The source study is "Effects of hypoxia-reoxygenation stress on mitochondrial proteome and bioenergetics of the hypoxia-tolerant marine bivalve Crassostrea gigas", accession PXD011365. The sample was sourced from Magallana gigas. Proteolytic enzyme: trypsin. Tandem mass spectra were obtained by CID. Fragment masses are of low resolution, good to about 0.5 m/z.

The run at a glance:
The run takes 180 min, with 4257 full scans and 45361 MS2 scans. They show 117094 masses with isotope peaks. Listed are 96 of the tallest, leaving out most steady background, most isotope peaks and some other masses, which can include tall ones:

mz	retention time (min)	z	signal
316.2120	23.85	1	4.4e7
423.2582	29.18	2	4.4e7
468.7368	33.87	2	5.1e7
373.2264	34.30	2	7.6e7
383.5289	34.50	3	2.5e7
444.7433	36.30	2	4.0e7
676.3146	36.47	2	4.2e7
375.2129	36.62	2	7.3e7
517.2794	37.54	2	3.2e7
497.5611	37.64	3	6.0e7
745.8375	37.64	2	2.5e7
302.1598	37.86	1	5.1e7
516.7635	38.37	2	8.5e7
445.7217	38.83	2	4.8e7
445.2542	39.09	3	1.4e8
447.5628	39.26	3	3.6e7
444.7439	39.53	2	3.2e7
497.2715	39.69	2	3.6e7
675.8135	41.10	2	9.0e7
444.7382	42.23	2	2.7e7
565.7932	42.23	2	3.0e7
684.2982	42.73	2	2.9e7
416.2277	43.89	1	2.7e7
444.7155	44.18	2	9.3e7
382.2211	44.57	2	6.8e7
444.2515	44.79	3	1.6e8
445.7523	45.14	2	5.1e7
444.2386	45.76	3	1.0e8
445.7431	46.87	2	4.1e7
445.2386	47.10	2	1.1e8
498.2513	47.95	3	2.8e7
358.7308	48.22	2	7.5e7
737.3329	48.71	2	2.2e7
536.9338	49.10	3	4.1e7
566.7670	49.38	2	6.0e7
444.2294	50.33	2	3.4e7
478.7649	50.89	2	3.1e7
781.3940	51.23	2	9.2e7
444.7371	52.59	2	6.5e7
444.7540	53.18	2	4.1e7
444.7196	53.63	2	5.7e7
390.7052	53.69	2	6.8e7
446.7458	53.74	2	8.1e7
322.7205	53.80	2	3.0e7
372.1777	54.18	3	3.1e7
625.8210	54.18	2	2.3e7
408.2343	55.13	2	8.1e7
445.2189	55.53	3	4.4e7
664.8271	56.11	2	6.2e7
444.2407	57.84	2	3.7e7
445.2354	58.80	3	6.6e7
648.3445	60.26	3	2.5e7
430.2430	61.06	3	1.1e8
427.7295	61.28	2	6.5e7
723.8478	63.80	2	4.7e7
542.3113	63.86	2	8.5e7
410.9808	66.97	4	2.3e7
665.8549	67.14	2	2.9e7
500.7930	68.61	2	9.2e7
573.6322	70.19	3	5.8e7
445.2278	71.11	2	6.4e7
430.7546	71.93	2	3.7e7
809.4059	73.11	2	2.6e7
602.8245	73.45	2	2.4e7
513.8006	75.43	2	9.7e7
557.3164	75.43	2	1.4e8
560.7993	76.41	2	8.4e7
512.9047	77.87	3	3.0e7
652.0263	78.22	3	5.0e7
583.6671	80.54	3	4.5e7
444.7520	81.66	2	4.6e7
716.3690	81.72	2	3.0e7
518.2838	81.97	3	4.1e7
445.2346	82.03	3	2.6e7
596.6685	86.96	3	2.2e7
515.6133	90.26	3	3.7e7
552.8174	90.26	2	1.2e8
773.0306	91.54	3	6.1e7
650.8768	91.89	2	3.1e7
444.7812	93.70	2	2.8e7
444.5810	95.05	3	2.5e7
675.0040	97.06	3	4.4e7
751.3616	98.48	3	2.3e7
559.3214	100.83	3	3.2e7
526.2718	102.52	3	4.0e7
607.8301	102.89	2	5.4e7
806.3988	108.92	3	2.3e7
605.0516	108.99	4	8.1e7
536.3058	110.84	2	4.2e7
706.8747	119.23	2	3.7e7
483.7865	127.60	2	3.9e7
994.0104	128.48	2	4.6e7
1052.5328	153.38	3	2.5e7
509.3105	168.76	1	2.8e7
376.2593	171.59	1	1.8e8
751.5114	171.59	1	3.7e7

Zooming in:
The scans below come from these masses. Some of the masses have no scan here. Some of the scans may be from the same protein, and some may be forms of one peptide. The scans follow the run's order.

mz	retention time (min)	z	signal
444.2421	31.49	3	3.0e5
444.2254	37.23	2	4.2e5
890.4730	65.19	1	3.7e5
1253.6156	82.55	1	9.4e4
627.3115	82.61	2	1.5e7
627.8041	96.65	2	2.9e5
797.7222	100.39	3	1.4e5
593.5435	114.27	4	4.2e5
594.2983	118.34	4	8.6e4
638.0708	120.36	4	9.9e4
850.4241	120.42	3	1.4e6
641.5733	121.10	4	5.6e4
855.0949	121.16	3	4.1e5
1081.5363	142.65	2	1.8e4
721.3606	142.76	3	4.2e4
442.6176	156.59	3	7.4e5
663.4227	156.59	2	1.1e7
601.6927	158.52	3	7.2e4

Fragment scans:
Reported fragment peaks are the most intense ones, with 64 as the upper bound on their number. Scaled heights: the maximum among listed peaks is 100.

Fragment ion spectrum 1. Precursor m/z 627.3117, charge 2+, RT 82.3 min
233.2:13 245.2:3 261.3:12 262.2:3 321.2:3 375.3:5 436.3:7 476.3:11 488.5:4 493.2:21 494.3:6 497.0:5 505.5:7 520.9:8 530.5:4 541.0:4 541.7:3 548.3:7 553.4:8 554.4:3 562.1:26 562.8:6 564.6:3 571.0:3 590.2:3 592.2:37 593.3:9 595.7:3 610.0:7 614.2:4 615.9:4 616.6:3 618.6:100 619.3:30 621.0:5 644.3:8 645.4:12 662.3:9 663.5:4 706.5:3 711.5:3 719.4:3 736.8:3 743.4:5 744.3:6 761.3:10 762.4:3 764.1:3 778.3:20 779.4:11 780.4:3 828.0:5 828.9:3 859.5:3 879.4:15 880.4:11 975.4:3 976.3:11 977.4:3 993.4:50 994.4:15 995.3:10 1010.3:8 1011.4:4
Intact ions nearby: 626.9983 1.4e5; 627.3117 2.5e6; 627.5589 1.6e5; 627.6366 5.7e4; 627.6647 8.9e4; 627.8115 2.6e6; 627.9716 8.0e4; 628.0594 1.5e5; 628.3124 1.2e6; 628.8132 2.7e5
Matched peaks:
* 321.2 = y3 +SSK
* 436.3 = y4 +D
* 493.2 = y5 +G
* 592.2 = y6 +V
* 778.3 = y7 +W
* 879.4 = y8 +T
* 993.4 = y9 +N
* 261.3 = b2 +IF
* 375.3 = b3 +N
* 476.3 = b4 +T
* 662.3 = b5 +W
* 761.3 = b6 +V
* 975.4 = y9-H2O
* 976.3 = y9-NH3
* 644.3 = b5-H2O
* 645.4 = b5-NH3
* 743.4 = b6-H2O
* 744.3 = b6-NH3
* 233.2 = a2
* 618.6 = precursor-H2O 2+
* 494.3 = y5 iso1
* 593.3 = y6 iso1
* 663.5 = b5 iso1
* 762.4 = b6 iso1
* 779.4 = y7 iso1
* 977.4 = y9-NH3 iso1
* 994.4 = y9 iso1
ID: IFNTWVGDSSK
Estimated confidence: 99%
Runners-up: nothing close
From: (S)-3-amino-2-methylpropionate transaminase (CGI_10025808, K1QXS3, Magallana gigas)

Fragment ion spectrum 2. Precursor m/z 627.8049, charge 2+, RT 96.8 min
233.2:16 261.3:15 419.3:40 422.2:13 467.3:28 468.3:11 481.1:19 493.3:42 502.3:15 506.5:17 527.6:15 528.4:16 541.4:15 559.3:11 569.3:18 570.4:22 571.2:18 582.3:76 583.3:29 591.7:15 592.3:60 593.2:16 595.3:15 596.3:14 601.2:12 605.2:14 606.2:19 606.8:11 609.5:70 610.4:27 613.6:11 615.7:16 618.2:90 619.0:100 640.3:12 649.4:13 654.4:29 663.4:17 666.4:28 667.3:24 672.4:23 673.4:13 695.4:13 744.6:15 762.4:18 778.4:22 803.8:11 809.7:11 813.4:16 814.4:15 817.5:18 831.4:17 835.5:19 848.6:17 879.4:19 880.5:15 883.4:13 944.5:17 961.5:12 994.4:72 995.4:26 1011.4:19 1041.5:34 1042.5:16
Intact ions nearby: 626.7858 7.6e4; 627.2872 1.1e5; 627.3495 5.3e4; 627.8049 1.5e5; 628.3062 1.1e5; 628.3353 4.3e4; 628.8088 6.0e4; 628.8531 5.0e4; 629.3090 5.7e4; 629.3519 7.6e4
Relative to scan 1, this peptide measures about 0.99 Da heavier. The peaks in common include scan 1's b2, y5, y6, y7 and y8.
Matched peaks:
* 493.3 = y5
* 592.3 = y6 +V
* 778.4 = y7 +W
* 879.4 = y8 +T
* 994.4 = y9 +N[Deamidated]
* 261.3 = b2 +IF
* 663.4 = b5 +N[Deamidated]TW
* 762.4 = b6 +V
* 233.2 = a2
* 619.0 = precursor-H2O 2+
* 593.2 = y6 iso1
* 995.4 = y9 iso1
ID: IFN[Deamidated]TWVGDSSK
Estimated confidence: 98%
Runners-up: nothing close
From: (S)-3-amino-2-methylpropionate transaminase (CGI_10025808, K1QXS3, Magallana gigas)

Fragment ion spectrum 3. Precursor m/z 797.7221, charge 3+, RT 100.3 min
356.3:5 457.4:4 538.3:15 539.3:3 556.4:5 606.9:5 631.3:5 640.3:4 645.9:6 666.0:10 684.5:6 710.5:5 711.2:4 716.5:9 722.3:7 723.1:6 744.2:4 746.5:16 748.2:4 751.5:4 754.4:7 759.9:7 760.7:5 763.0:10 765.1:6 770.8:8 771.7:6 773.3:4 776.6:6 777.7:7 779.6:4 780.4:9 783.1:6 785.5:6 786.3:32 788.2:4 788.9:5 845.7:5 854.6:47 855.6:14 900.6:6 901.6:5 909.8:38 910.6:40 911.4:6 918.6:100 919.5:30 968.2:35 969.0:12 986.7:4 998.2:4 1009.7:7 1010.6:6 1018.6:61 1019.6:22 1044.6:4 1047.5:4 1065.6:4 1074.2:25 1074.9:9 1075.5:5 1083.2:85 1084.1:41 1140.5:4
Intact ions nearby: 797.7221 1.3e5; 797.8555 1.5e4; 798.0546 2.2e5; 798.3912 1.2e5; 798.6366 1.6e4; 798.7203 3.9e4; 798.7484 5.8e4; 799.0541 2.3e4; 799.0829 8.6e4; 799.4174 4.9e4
Matched peaks:
* 631.3 = y5
* 1044.6 = y9
* 746.5 = y13 2+
* 854.6 = y15 2+ +DT
* 918.6 = y16 2+ +Q
* 968.2 = y17 2+ +V
* 1018.6 = y18 2+ +T
* 1083.2 = y19 2+ +E
* 356.3 = b3 +LLE
* 457.4 = b4 +T
* 556.4 = b5 +V
* 684.5 = b6 +Q
* 900.6 = b8 +DT
* 1074.2 = y19-H2O 2+
* 716.5 = y19-H2O 3+
* 538.3 = b5-H2O
* 539.3 = b5-H2O iso1
ID: LLETVQDTGNYLQN[Deamidated]GLHEM[Oxidation]AK
Estimated confidence: 80%
Runners-up: LLETVQDTGNYLQ[Deamidated]NGLHEM[Oxidation]AK, 5%
Positional isomers that this scan does not fully resolve.
From: (S)-3-amino-2-methylpropionate transaminase (CGI_10025808, K1QXS3, Magallana gigas)

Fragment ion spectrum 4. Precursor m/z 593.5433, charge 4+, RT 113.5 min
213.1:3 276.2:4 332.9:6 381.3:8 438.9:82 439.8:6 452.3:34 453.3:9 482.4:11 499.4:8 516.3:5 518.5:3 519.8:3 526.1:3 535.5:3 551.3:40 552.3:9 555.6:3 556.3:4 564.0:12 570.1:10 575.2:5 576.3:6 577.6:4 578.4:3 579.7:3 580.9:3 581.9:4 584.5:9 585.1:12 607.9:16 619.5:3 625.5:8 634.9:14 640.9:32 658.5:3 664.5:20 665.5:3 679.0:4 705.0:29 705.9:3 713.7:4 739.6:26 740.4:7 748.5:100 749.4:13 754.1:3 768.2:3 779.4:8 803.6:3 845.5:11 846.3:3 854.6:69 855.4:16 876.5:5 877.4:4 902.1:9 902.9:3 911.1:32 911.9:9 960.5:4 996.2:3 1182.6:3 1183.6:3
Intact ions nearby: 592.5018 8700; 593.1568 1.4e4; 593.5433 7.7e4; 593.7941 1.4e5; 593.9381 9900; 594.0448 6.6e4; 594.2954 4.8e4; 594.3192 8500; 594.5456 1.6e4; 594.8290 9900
Matched peaks:
* 381.3 = y3 +FSK
* 452.3 = y4 +A
* 551.3 = y5 +V
* 276.2 = y5 2+
* 664.5 = y6 +I
* 332.9 = y6 2+
* 779.4 = y7 +D
* 876.5 = y8 +P
* 438.9 = y8 2+
* 482.4 = y9 2+ +S
* 1182.6 = b9
* 705.0 = b11 2+ +PE
* 748.5 = b12 2+ +S
* 499.4 = b12 3+
* 854.6 = b14 2+ +PD
* 570.1 = b14 3+
* 911.1 = b15 2+ +I
* 607.9 = b15 3+
* 960.5 = b16 2+ +V
* 996.2 = b17 2+ +A
* 739.6 = b12-H2O 2+
* 845.5 = b14-H2O 2+
* 902.1 = b15-H2O 2+
* 453.3 = y4 iso1
* 552.3 = y5 iso1
* 665.5 = y6 iso1
* 877.4 = y8 iso1
ID: FWAHEHFNLPESPDIVAFSK
Estimated confidence: 99%
Runners-up: nothing close
From: (S)-3-amino-2-methylpropionate transaminase (CGI_10025808, K1QXS3, Magallana gigas)

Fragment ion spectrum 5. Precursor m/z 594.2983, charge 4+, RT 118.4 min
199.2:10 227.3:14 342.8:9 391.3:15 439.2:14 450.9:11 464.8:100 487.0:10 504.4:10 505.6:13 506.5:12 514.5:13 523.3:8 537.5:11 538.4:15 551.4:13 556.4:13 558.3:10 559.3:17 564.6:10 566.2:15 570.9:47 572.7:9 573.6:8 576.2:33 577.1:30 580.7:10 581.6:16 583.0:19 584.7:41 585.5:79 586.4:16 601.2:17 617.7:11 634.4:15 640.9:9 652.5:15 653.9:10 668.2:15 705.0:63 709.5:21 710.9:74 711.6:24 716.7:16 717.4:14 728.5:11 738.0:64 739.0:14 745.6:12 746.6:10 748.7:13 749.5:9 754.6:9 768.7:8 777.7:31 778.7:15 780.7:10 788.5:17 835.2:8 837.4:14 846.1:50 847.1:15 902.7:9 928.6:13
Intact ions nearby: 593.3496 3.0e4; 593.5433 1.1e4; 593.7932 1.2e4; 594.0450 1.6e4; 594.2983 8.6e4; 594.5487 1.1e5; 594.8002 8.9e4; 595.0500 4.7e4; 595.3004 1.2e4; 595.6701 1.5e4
Matched peaks:
* 728.5 = y6
* 514.5 = y9 2+ +QNG
* 570.9 = y10 2+ +L
* 652.5 = y11 2+ +Y
* 709.5 = y12 2+ +N
* 738.0 = y13 2+ +G
* 788.5 = y14 2+ +T
* 846.1 = y15 2+ +D
* 227.3 = b2 +LL
* 556.4 = b5 +ETV
* 617.7 = b11 2+
* 439.2 = b4-H2O
* 538.4 = b5-H2O
* 199.2 = a2
ID: LLETVQDTGNYLQNGLHEMAK
Estimated confidence: 99%
Runners-up: nothing close
From: (S)-3-amino-2-methylpropionate transaminase (CGI_10025808, K1QXS3, Magallana gigas)

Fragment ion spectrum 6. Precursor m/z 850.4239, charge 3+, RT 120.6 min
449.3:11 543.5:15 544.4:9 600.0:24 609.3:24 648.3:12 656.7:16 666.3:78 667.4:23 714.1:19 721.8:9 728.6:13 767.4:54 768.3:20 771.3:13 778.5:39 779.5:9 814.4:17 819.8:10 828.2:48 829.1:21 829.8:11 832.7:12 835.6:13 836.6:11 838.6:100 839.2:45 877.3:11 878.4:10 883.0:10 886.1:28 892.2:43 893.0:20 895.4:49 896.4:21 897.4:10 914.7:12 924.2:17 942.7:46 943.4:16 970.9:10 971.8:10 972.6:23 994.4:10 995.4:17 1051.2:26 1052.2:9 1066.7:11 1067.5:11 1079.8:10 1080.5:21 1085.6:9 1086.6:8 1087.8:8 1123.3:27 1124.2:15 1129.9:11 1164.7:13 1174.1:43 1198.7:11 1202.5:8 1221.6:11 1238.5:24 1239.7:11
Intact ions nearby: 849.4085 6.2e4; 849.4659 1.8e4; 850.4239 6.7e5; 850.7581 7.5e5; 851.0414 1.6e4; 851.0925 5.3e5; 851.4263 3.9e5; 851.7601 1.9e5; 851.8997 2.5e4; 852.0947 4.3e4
Matched peaks:
* 449.3 = y5
* 609.3 = y6 +C[Carbamidomethyl]
* 666.3 = y7 +G
* 767.4 = y8 +T
* 895.4 = y9 +Q
* 994.4 = y10 +V
* 1238.5 = y12 +DE
* 839.2 = y16 2+
* 972.6 = b8
* 1085.6 = b9 +L
* 543.5 = b9 2+
* 1198.7 = b10 +L
* 600.0 = b10 2+
* 714.1 = b12 2+ +ID
* 778.5 = b13 2+ +E
* 828.2 = b14 2+ +V
* 892.2 = b15 2+ +Q
* 942.7 = b16 2+ +T
* 970.9 = b17 2+ +G
* 1051.2 = b18 2+ +C[Carbamidomethyl]
* 1079.8 = b19 2+ +G
* 1123.3 = b20 2+ +S
* 648.3 = y7-H2O
* 1164.7 = b21-H2O 2+
* 667.4 = y7 iso1
* 768.3 = y8 iso1
* 896.4 = y9 iso1
* 1239.7 = y12 iso1
ID: IC[Carbamidomethyl]KENEVVLLIDEVQTGC[Carbamidomethyl]GSTGK
Estimated confidence: 99%
Runners-up: nothing close
From: (S)-3-amino-2-methylpropionate transaminase (CGI_10025808, K1QXS3, Magallana gigas)

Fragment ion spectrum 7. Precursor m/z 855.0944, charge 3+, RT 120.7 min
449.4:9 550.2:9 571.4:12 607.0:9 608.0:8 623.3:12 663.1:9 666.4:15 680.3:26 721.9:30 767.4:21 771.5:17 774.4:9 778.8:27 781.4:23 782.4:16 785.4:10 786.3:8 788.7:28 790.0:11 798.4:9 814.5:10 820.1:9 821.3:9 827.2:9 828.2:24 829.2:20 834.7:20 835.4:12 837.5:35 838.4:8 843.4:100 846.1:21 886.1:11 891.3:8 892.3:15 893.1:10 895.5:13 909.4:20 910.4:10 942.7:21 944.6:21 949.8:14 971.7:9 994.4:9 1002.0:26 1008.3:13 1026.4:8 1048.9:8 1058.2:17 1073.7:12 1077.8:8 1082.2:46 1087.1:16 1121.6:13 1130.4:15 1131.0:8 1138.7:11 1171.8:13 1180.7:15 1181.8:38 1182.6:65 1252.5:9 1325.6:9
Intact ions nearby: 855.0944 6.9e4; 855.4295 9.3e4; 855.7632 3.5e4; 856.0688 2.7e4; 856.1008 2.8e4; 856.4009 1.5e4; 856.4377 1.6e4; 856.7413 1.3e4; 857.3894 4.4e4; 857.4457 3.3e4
Relative to scan 6, the neutral mass is about 14.01 Da heavier. The peaks in common include that scan's y5, y7, y8, y9 and y10. Moved by the same mass, divided by the ion's charge: that scan's b10 2+ to 607.0, b13 2+ to 785.4, b16 2+ to 949.8, b18 2+ to 1058.2.
Matched peaks:
* 449.4 = y5
* 666.4 = y7 +GC[Carbamidomethyl]
* 767.4 = y8 +T
* 895.5 = y9 +Q
* 994.4 = y10 +V
* 1138.7 = y21 2+
* 607.0 = b10 2+
* 785.4 = b13 2+ +IDE
* 949.8 = b16 2+ +VQT
* 1058.2 = b18 2+ +GC[Carbamidomethyl]
* 1180.7 = b21 2+ +GST
* 1048.9 = b18-H2O 2+
* 1077.8 = b19-H2O 2+
ID: IC[Propionamide]KENEVVLLIDEVQTGC[Carbamidomethyl]GSTGK
Estimated confidence: 70%
Runners-up: nothing close
From: (S)-3-amino-2-methylpropionate transaminase (CGI_10025808, K1QXS3, Magallana gigas), if the peptide is right

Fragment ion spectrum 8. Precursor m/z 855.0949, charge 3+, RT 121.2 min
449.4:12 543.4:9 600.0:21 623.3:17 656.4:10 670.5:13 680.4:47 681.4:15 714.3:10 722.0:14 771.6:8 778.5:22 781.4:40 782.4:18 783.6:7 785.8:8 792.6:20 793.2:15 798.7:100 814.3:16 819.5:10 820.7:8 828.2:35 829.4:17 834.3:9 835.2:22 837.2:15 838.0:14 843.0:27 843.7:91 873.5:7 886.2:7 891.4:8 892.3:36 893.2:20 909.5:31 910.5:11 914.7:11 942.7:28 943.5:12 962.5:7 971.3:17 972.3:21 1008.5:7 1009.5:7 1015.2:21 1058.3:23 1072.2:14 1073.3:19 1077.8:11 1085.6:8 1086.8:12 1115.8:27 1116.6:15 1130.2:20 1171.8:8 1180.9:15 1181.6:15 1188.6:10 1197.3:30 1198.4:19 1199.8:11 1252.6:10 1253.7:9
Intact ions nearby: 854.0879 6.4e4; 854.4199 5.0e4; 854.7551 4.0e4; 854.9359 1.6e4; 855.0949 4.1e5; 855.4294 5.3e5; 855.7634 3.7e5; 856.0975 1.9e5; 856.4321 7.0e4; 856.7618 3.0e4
Relative to scan 6, the neutral mass is about 14.01 Da heavier. The peaks in common include that scan's b10 2+, b12 2+, b13 2+, b14 2+, b15 2+, b16 2+, b17 2+ and y5. Shifted by that mass, divided by the ion's charge: that scan's b18 2+ to 1058.3, b19 2+ to 1086.8, b20 2+ to 1130.2, y6 to 623.3, y7 to 680.4.
Matched peaks:
* 449.4 = y5
* 623.3 = y6 +C[Propionamide]
* 680.4 = y7 +G
* 781.4 = y8 +T
* 909.5 = y9 +Q
* 1008.5 = y10 +V
* 1252.6 = y12 +DE
* 873.5 = b7
* 1085.6 = b9 +VL
* 543.4 = b9 2+
* 600.0 = b10 2+ +L
* 656.4 = b11 2+ +I
* 714.3 = b12 2+ +D
* 778.5 = b13 2+ +E
* 828.2 = b14 2+ +V
* 892.3 = b15 2+ +Q
* 942.7 = b16 2+ +T
* 971.3 = b17 2+ +G
* 1058.3 = b18 2+ +C[Propionamide]
* 1086.8 = b19 2+ +G
* 1130.2 = b20 2+ +S
* 1180.9 = b21 2+ +T
* 1181.6 = b10-NH3
* 1077.8 = b19-H2O 2+
* 1171.8 = b21-H2O 2+
* 681.4 = y7 iso1
* 782.4 = y8 iso1
* 910.5 = y9 iso1
* 1253.7 = y12 iso1
ID: IC[Carbamidomethyl]KENEVVLLIDEVQTGC[Propionamide]GSTGK
Estimated confidence: 90%
Runners-up: nothing close
From: (S)-3-amino-2-methylpropionate transaminase (CGI_10025808, K1QXS3, Magallana gigas)

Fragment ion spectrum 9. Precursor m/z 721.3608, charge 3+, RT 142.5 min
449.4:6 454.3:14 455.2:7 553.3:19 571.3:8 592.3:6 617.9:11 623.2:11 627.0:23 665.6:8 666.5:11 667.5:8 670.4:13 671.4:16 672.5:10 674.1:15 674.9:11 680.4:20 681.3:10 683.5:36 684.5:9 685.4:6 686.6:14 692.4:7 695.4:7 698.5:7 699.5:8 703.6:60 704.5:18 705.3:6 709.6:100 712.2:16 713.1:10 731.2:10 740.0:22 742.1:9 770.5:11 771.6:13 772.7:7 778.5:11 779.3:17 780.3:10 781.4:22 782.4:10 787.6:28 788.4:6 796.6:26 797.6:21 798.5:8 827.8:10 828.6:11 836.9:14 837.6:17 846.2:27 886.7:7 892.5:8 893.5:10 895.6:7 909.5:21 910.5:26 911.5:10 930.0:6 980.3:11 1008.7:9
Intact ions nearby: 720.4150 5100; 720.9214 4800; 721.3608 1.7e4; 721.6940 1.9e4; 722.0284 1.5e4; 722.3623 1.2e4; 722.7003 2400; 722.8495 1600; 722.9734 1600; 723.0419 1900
Relative to scan 8, this peptide measures about 401.20 Da lighter. Recurring here: scan 8's y5, y6, y7, y8 and y9. Shifted by that mass, divided by the ion's charge: that scan's b16 2+ to 742.1 (b13 2+ here), b17 2+ to 770.5 (b14 2+ here), b21 2+ to 980.3 (b18 2+ here).
Matched peaks:
* 449.4 = y5
* 623.2 = y6 +C[Propionamide]
* 680.4 = y7 +G
* 781.4 = y8 +T
* 909.5 = y9 +Q
* 627.0 = y12 2+ +DEV
* 683.5 = y13 2+ +I
* 740.0 = y14 2+ +L
* 796.6 = y15 2+ +L
* 846.2 = y16 2+ +V
* 895.6 = y17 2+ +V
* 571.3 = b5
* 910.5 = b8 +LLI
* 742.1 = b13 2+
* 770.5 = b14 2+ +G
* 980.3 = b18 2+
* 454.3 = b4-H2O
* 553.3 = b5-H2O
* 893.5 = b8-NH3
* 681.3 = y7 iso1
* 782.4 = y8 iso1
* 911.5 = b8 iso1
ID: ENEVVLLIDEVQTGC[Propionamide]GSTGK
Estimated confidence: 90%
Runners-up: nothing close
From: (S)-3-amino-2-methylpropionate transaminase (CGI_10025808, K1QXS3, Magallana gigas)

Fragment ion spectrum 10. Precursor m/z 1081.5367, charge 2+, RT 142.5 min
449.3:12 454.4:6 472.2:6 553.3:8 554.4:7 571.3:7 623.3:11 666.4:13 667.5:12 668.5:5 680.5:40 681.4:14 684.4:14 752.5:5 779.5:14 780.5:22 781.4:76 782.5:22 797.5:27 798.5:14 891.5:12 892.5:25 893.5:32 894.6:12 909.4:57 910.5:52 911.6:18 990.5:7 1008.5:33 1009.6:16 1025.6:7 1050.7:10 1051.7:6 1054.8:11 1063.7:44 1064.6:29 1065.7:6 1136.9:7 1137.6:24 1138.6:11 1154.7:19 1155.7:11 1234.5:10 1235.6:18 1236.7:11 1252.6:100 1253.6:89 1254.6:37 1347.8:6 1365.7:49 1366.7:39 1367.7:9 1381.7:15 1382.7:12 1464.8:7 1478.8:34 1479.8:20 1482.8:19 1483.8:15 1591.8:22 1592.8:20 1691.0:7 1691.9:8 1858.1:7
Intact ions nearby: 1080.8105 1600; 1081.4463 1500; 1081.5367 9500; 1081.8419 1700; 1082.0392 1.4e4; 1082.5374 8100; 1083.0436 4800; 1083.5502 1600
Same neutral mass as scan 9, in a different charge state and at about the same time. Recurring here: that scan's b5, y5, y6, y7, y8 and y9.
Matched peaks:
* 449.3 = y5
* 623.3 = y6 +C[Propionamide]
* 680.5 = y7 +G
* 781.4 = y8 +T
* 909.4 = y9 +Q
* 1008.5 = y10 +V
* 1137.6 = y11 +E
* 1252.6 = y12 +D
* 1365.7 = y13 +I
* 1478.8 = y14 +L
* 1591.8 = y15 +L
* 1691.0 = y16 +V
* 472.2 = b4
* 571.3 = b5 +V
* 684.4 = b6 +L
* 797.5 = b7 +L
* 1025.6 = b9 +ID
* 1154.7 = b10 +E
* 1381.7 = b12 +VQ
* 1482.8 = b13 +T
* 1858.1 = b17
* 891.5 = y9-H2O
* 990.5 = y10-H2O
* 1234.5 = y12-H2O
* 1347.8 = y13-H2O
* 454.4 = b4-H2O
* 553.3 = b5-H2O
* 666.4 = b6-H2O
* 779.5 = b7-H2O
* 780.5 = b7-NH3
* 893.5 = b8-NH3
* 1464.8 = b13-H2O
* 892.5 = y9-NH3 or b8-H2O
* 1235.6 = b11-H2O or y12-NH3
* 681.4 = y7 iso1
* 782.5 = y8 iso1
* 798.5 = b7 iso1
* 894.6 = b8-NH3 iso1
* 1009.6 = y10 iso1
* 1138.6 = y11 iso1
* 1155.7 = b10 iso1
* 1366.7 = y13 iso1
* 1382.7 = b12 iso1
* 1479.8 = y14 iso1
* 1483.8 = b13 iso1
* 1592.8 = y15 iso1
* 1691.9 = y16 iso1
ID: ENEVVLLIDEVQTGC[Propionamide]GSTGK
Estimated confidence: 85%
Runners-up: nothing close
From: (S)-3-amino-2-methylpropionate transaminase (CGI_10025808, K1QXS3, Magallana gigas)

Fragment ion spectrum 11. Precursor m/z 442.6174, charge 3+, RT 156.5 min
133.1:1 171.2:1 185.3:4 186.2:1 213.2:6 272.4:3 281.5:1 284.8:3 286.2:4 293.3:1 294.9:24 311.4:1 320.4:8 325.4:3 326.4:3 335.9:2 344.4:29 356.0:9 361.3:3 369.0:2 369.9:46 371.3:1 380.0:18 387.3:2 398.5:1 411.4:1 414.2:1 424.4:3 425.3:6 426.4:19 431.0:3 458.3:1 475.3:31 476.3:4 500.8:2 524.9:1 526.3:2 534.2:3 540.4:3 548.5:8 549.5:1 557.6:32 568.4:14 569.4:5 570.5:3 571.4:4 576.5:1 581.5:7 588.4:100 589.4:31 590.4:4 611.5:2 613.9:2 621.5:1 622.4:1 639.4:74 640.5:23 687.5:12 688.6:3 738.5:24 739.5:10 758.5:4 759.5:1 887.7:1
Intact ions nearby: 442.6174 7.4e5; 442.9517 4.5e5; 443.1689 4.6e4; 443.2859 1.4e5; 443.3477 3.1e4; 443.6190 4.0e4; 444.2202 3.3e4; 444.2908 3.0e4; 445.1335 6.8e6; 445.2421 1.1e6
Matched peaks:
* 361.3 = y3 +TIK
* 475.3 = y4 +N
* 588.4 = y5 +I
* 294.9 = y5 2+
* 687.5 = y6 +V
* 344.4 = y6 2+
* 758.5 = y7 +A
* 380.0 = y7 2+
* 557.6 = y10 2+ +LLE
* 613.9 = y11 2+ +L
* 213.2 = b2 +VL
* 568.4 = b5 +LLE
* 639.4 = b6 +A
* 320.4 = b6 2+
* 738.5 = b7 +V
* 369.9 = b7 2+
* 426.4 = b8 2+ +I
* 571.4 = y5-NH3
* 548.5 = y10-H2O 2+
* 581.5 = b11-H2O 2+
* 185.3 = a2
* 540.4 = a5
* 476.3 = y4 iso1
* 569.4 = b5 iso1
* 589.4 = y5 iso1
* 640.5 = b6 iso1
* 688.6 = y6 iso1
* 739.5 = b7 iso1
* 759.5 = y7 iso1
ID: VLLLEAVINTIK
Estimated confidence: 99%
Runners-up: nothing close
From: (S)-3-amino-2-methylpropionate transaminase (CGI_10025808, K1QXS3, Magallana gigas)

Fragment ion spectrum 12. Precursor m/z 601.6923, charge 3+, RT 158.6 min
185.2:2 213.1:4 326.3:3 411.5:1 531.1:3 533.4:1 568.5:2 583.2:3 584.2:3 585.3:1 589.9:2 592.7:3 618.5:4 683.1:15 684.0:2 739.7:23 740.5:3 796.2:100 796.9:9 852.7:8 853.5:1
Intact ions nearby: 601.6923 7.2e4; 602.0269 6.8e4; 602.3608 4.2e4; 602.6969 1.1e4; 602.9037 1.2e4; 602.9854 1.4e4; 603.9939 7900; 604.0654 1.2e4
Matched peaks:
* 583.2 = y9 2+
* 618.5 = y10 2+ +A
* 683.1 = y11 2+ +E
* 739.7 = y12 2+ +L
* 796.2 = y13 2+ +L
* 531.1 = y13 3+
* 852.7 = y14 2+ +L
* 213.1 = b2 +VL
* 326.3 = b3 +L
* 568.5 = b5 +LE
* 185.2 = a2
ID: VLLLEAVINTIKE[Carbamidomethyl]YK
Estimated confidence: 35%
Runners-up: VLLLEAVINTIK[Carbamidomethyl]EYK, 30%
Positional isomers that this scan does not fully resolve.
From: (S)-3-amino-2-methylpropionate transaminase (CGI_10025808, K1QXS3, Magallana gigas), if the peptide is right

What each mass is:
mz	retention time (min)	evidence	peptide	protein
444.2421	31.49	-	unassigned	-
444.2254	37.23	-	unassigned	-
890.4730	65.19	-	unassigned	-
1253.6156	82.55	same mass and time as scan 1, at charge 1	IFNTWVGDSSK	(S)-3-amino-2-methylpropionate transaminase (K1QXS3)
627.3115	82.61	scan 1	IFNTWVGDSSK	(S)-3-amino-2-methylpropionate transaminase (K1QXS3)
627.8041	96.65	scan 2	IFN[Deamidated]TWVGDSSK	(S)-3-amino-2-methylpropionate transaminase (K1QXS3)
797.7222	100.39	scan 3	LLETVQDTGNYLQN[Deamidated]GLHEM[Oxidation]AK (site uncertain)	(S)-3-amino-2-methylpropionate transaminase (K1QXS3)
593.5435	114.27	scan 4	FWAHEHFNLPESPDIVAFSK	(S)-3-amino-2-methylpropionate transaminase (K1QXS3)
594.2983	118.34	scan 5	LLETVQDTGNYLQNGLHEMAK	(S)-3-amino-2-methylpropionate transaminase (K1QXS3)
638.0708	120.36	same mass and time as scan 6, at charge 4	IC[Carbamidomethyl]KENEVVLLIDEVQTGC[Carbamidomethyl]GSTGK	(S)-3-amino-2-methylpropionate transaminase (K1QXS3)
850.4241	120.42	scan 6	IC[Carbamidomethyl]KENEVVLLIDEVQTGC[Carbamidomethyl]GSTGK	(S)-3-amino-2-methylpropionate transaminase (K1QXS3)
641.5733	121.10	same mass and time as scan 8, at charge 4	IC[Carbamidomethyl]KENEVVLLIDEVQTGC[Propionamide]GSTGK	(S)-3-amino-2-methylpropionate transaminase (K1QXS3)
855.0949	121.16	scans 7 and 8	IC[Carbamidomethyl]KENEVVLLIDEVQTGC[Propionamide]GSTGK	(S)-3-amino-2-methylpropionate transaminase (K1QXS3)
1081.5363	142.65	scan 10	ENEVVLLIDEVQTGC[Propionamide]GSTGK	(S)-3-amino-2-methylpropionate transaminase (K1QXS3)
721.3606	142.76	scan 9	ENEVVLLIDEVQTGC[Propionamide]GSTGK	(S)-3-amino-2-methylpropionate transaminase (K1QXS3)
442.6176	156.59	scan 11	VLLLEAVINTIK	(S)-3-amino-2-methylpropionate transaminase (K1QXS3)
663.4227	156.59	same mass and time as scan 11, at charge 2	VLLLEAVINTIK	(S)-3-amino-2-methylpropionate transaminase (K1QXS3)
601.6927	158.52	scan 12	VLLLEAVINTIKE[Carbamidomethyl]YK (only a guess)	(S)-3-amino-2-methylpropionate transaminase (K1QXS3), if the peptide is right

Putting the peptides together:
- Scans 1, 2, 3, 4, 5, 6, 8, 9, 10 and 11: 6 peptides of (S)-3-amino-2-methylpropionate transaminase (CGI_10025808, K1QXS3, Magallana gigas). These scans cover residues 257-299, 320-342 and 346-366 of its 443 residues. Scans 7 and 12 may belong here too.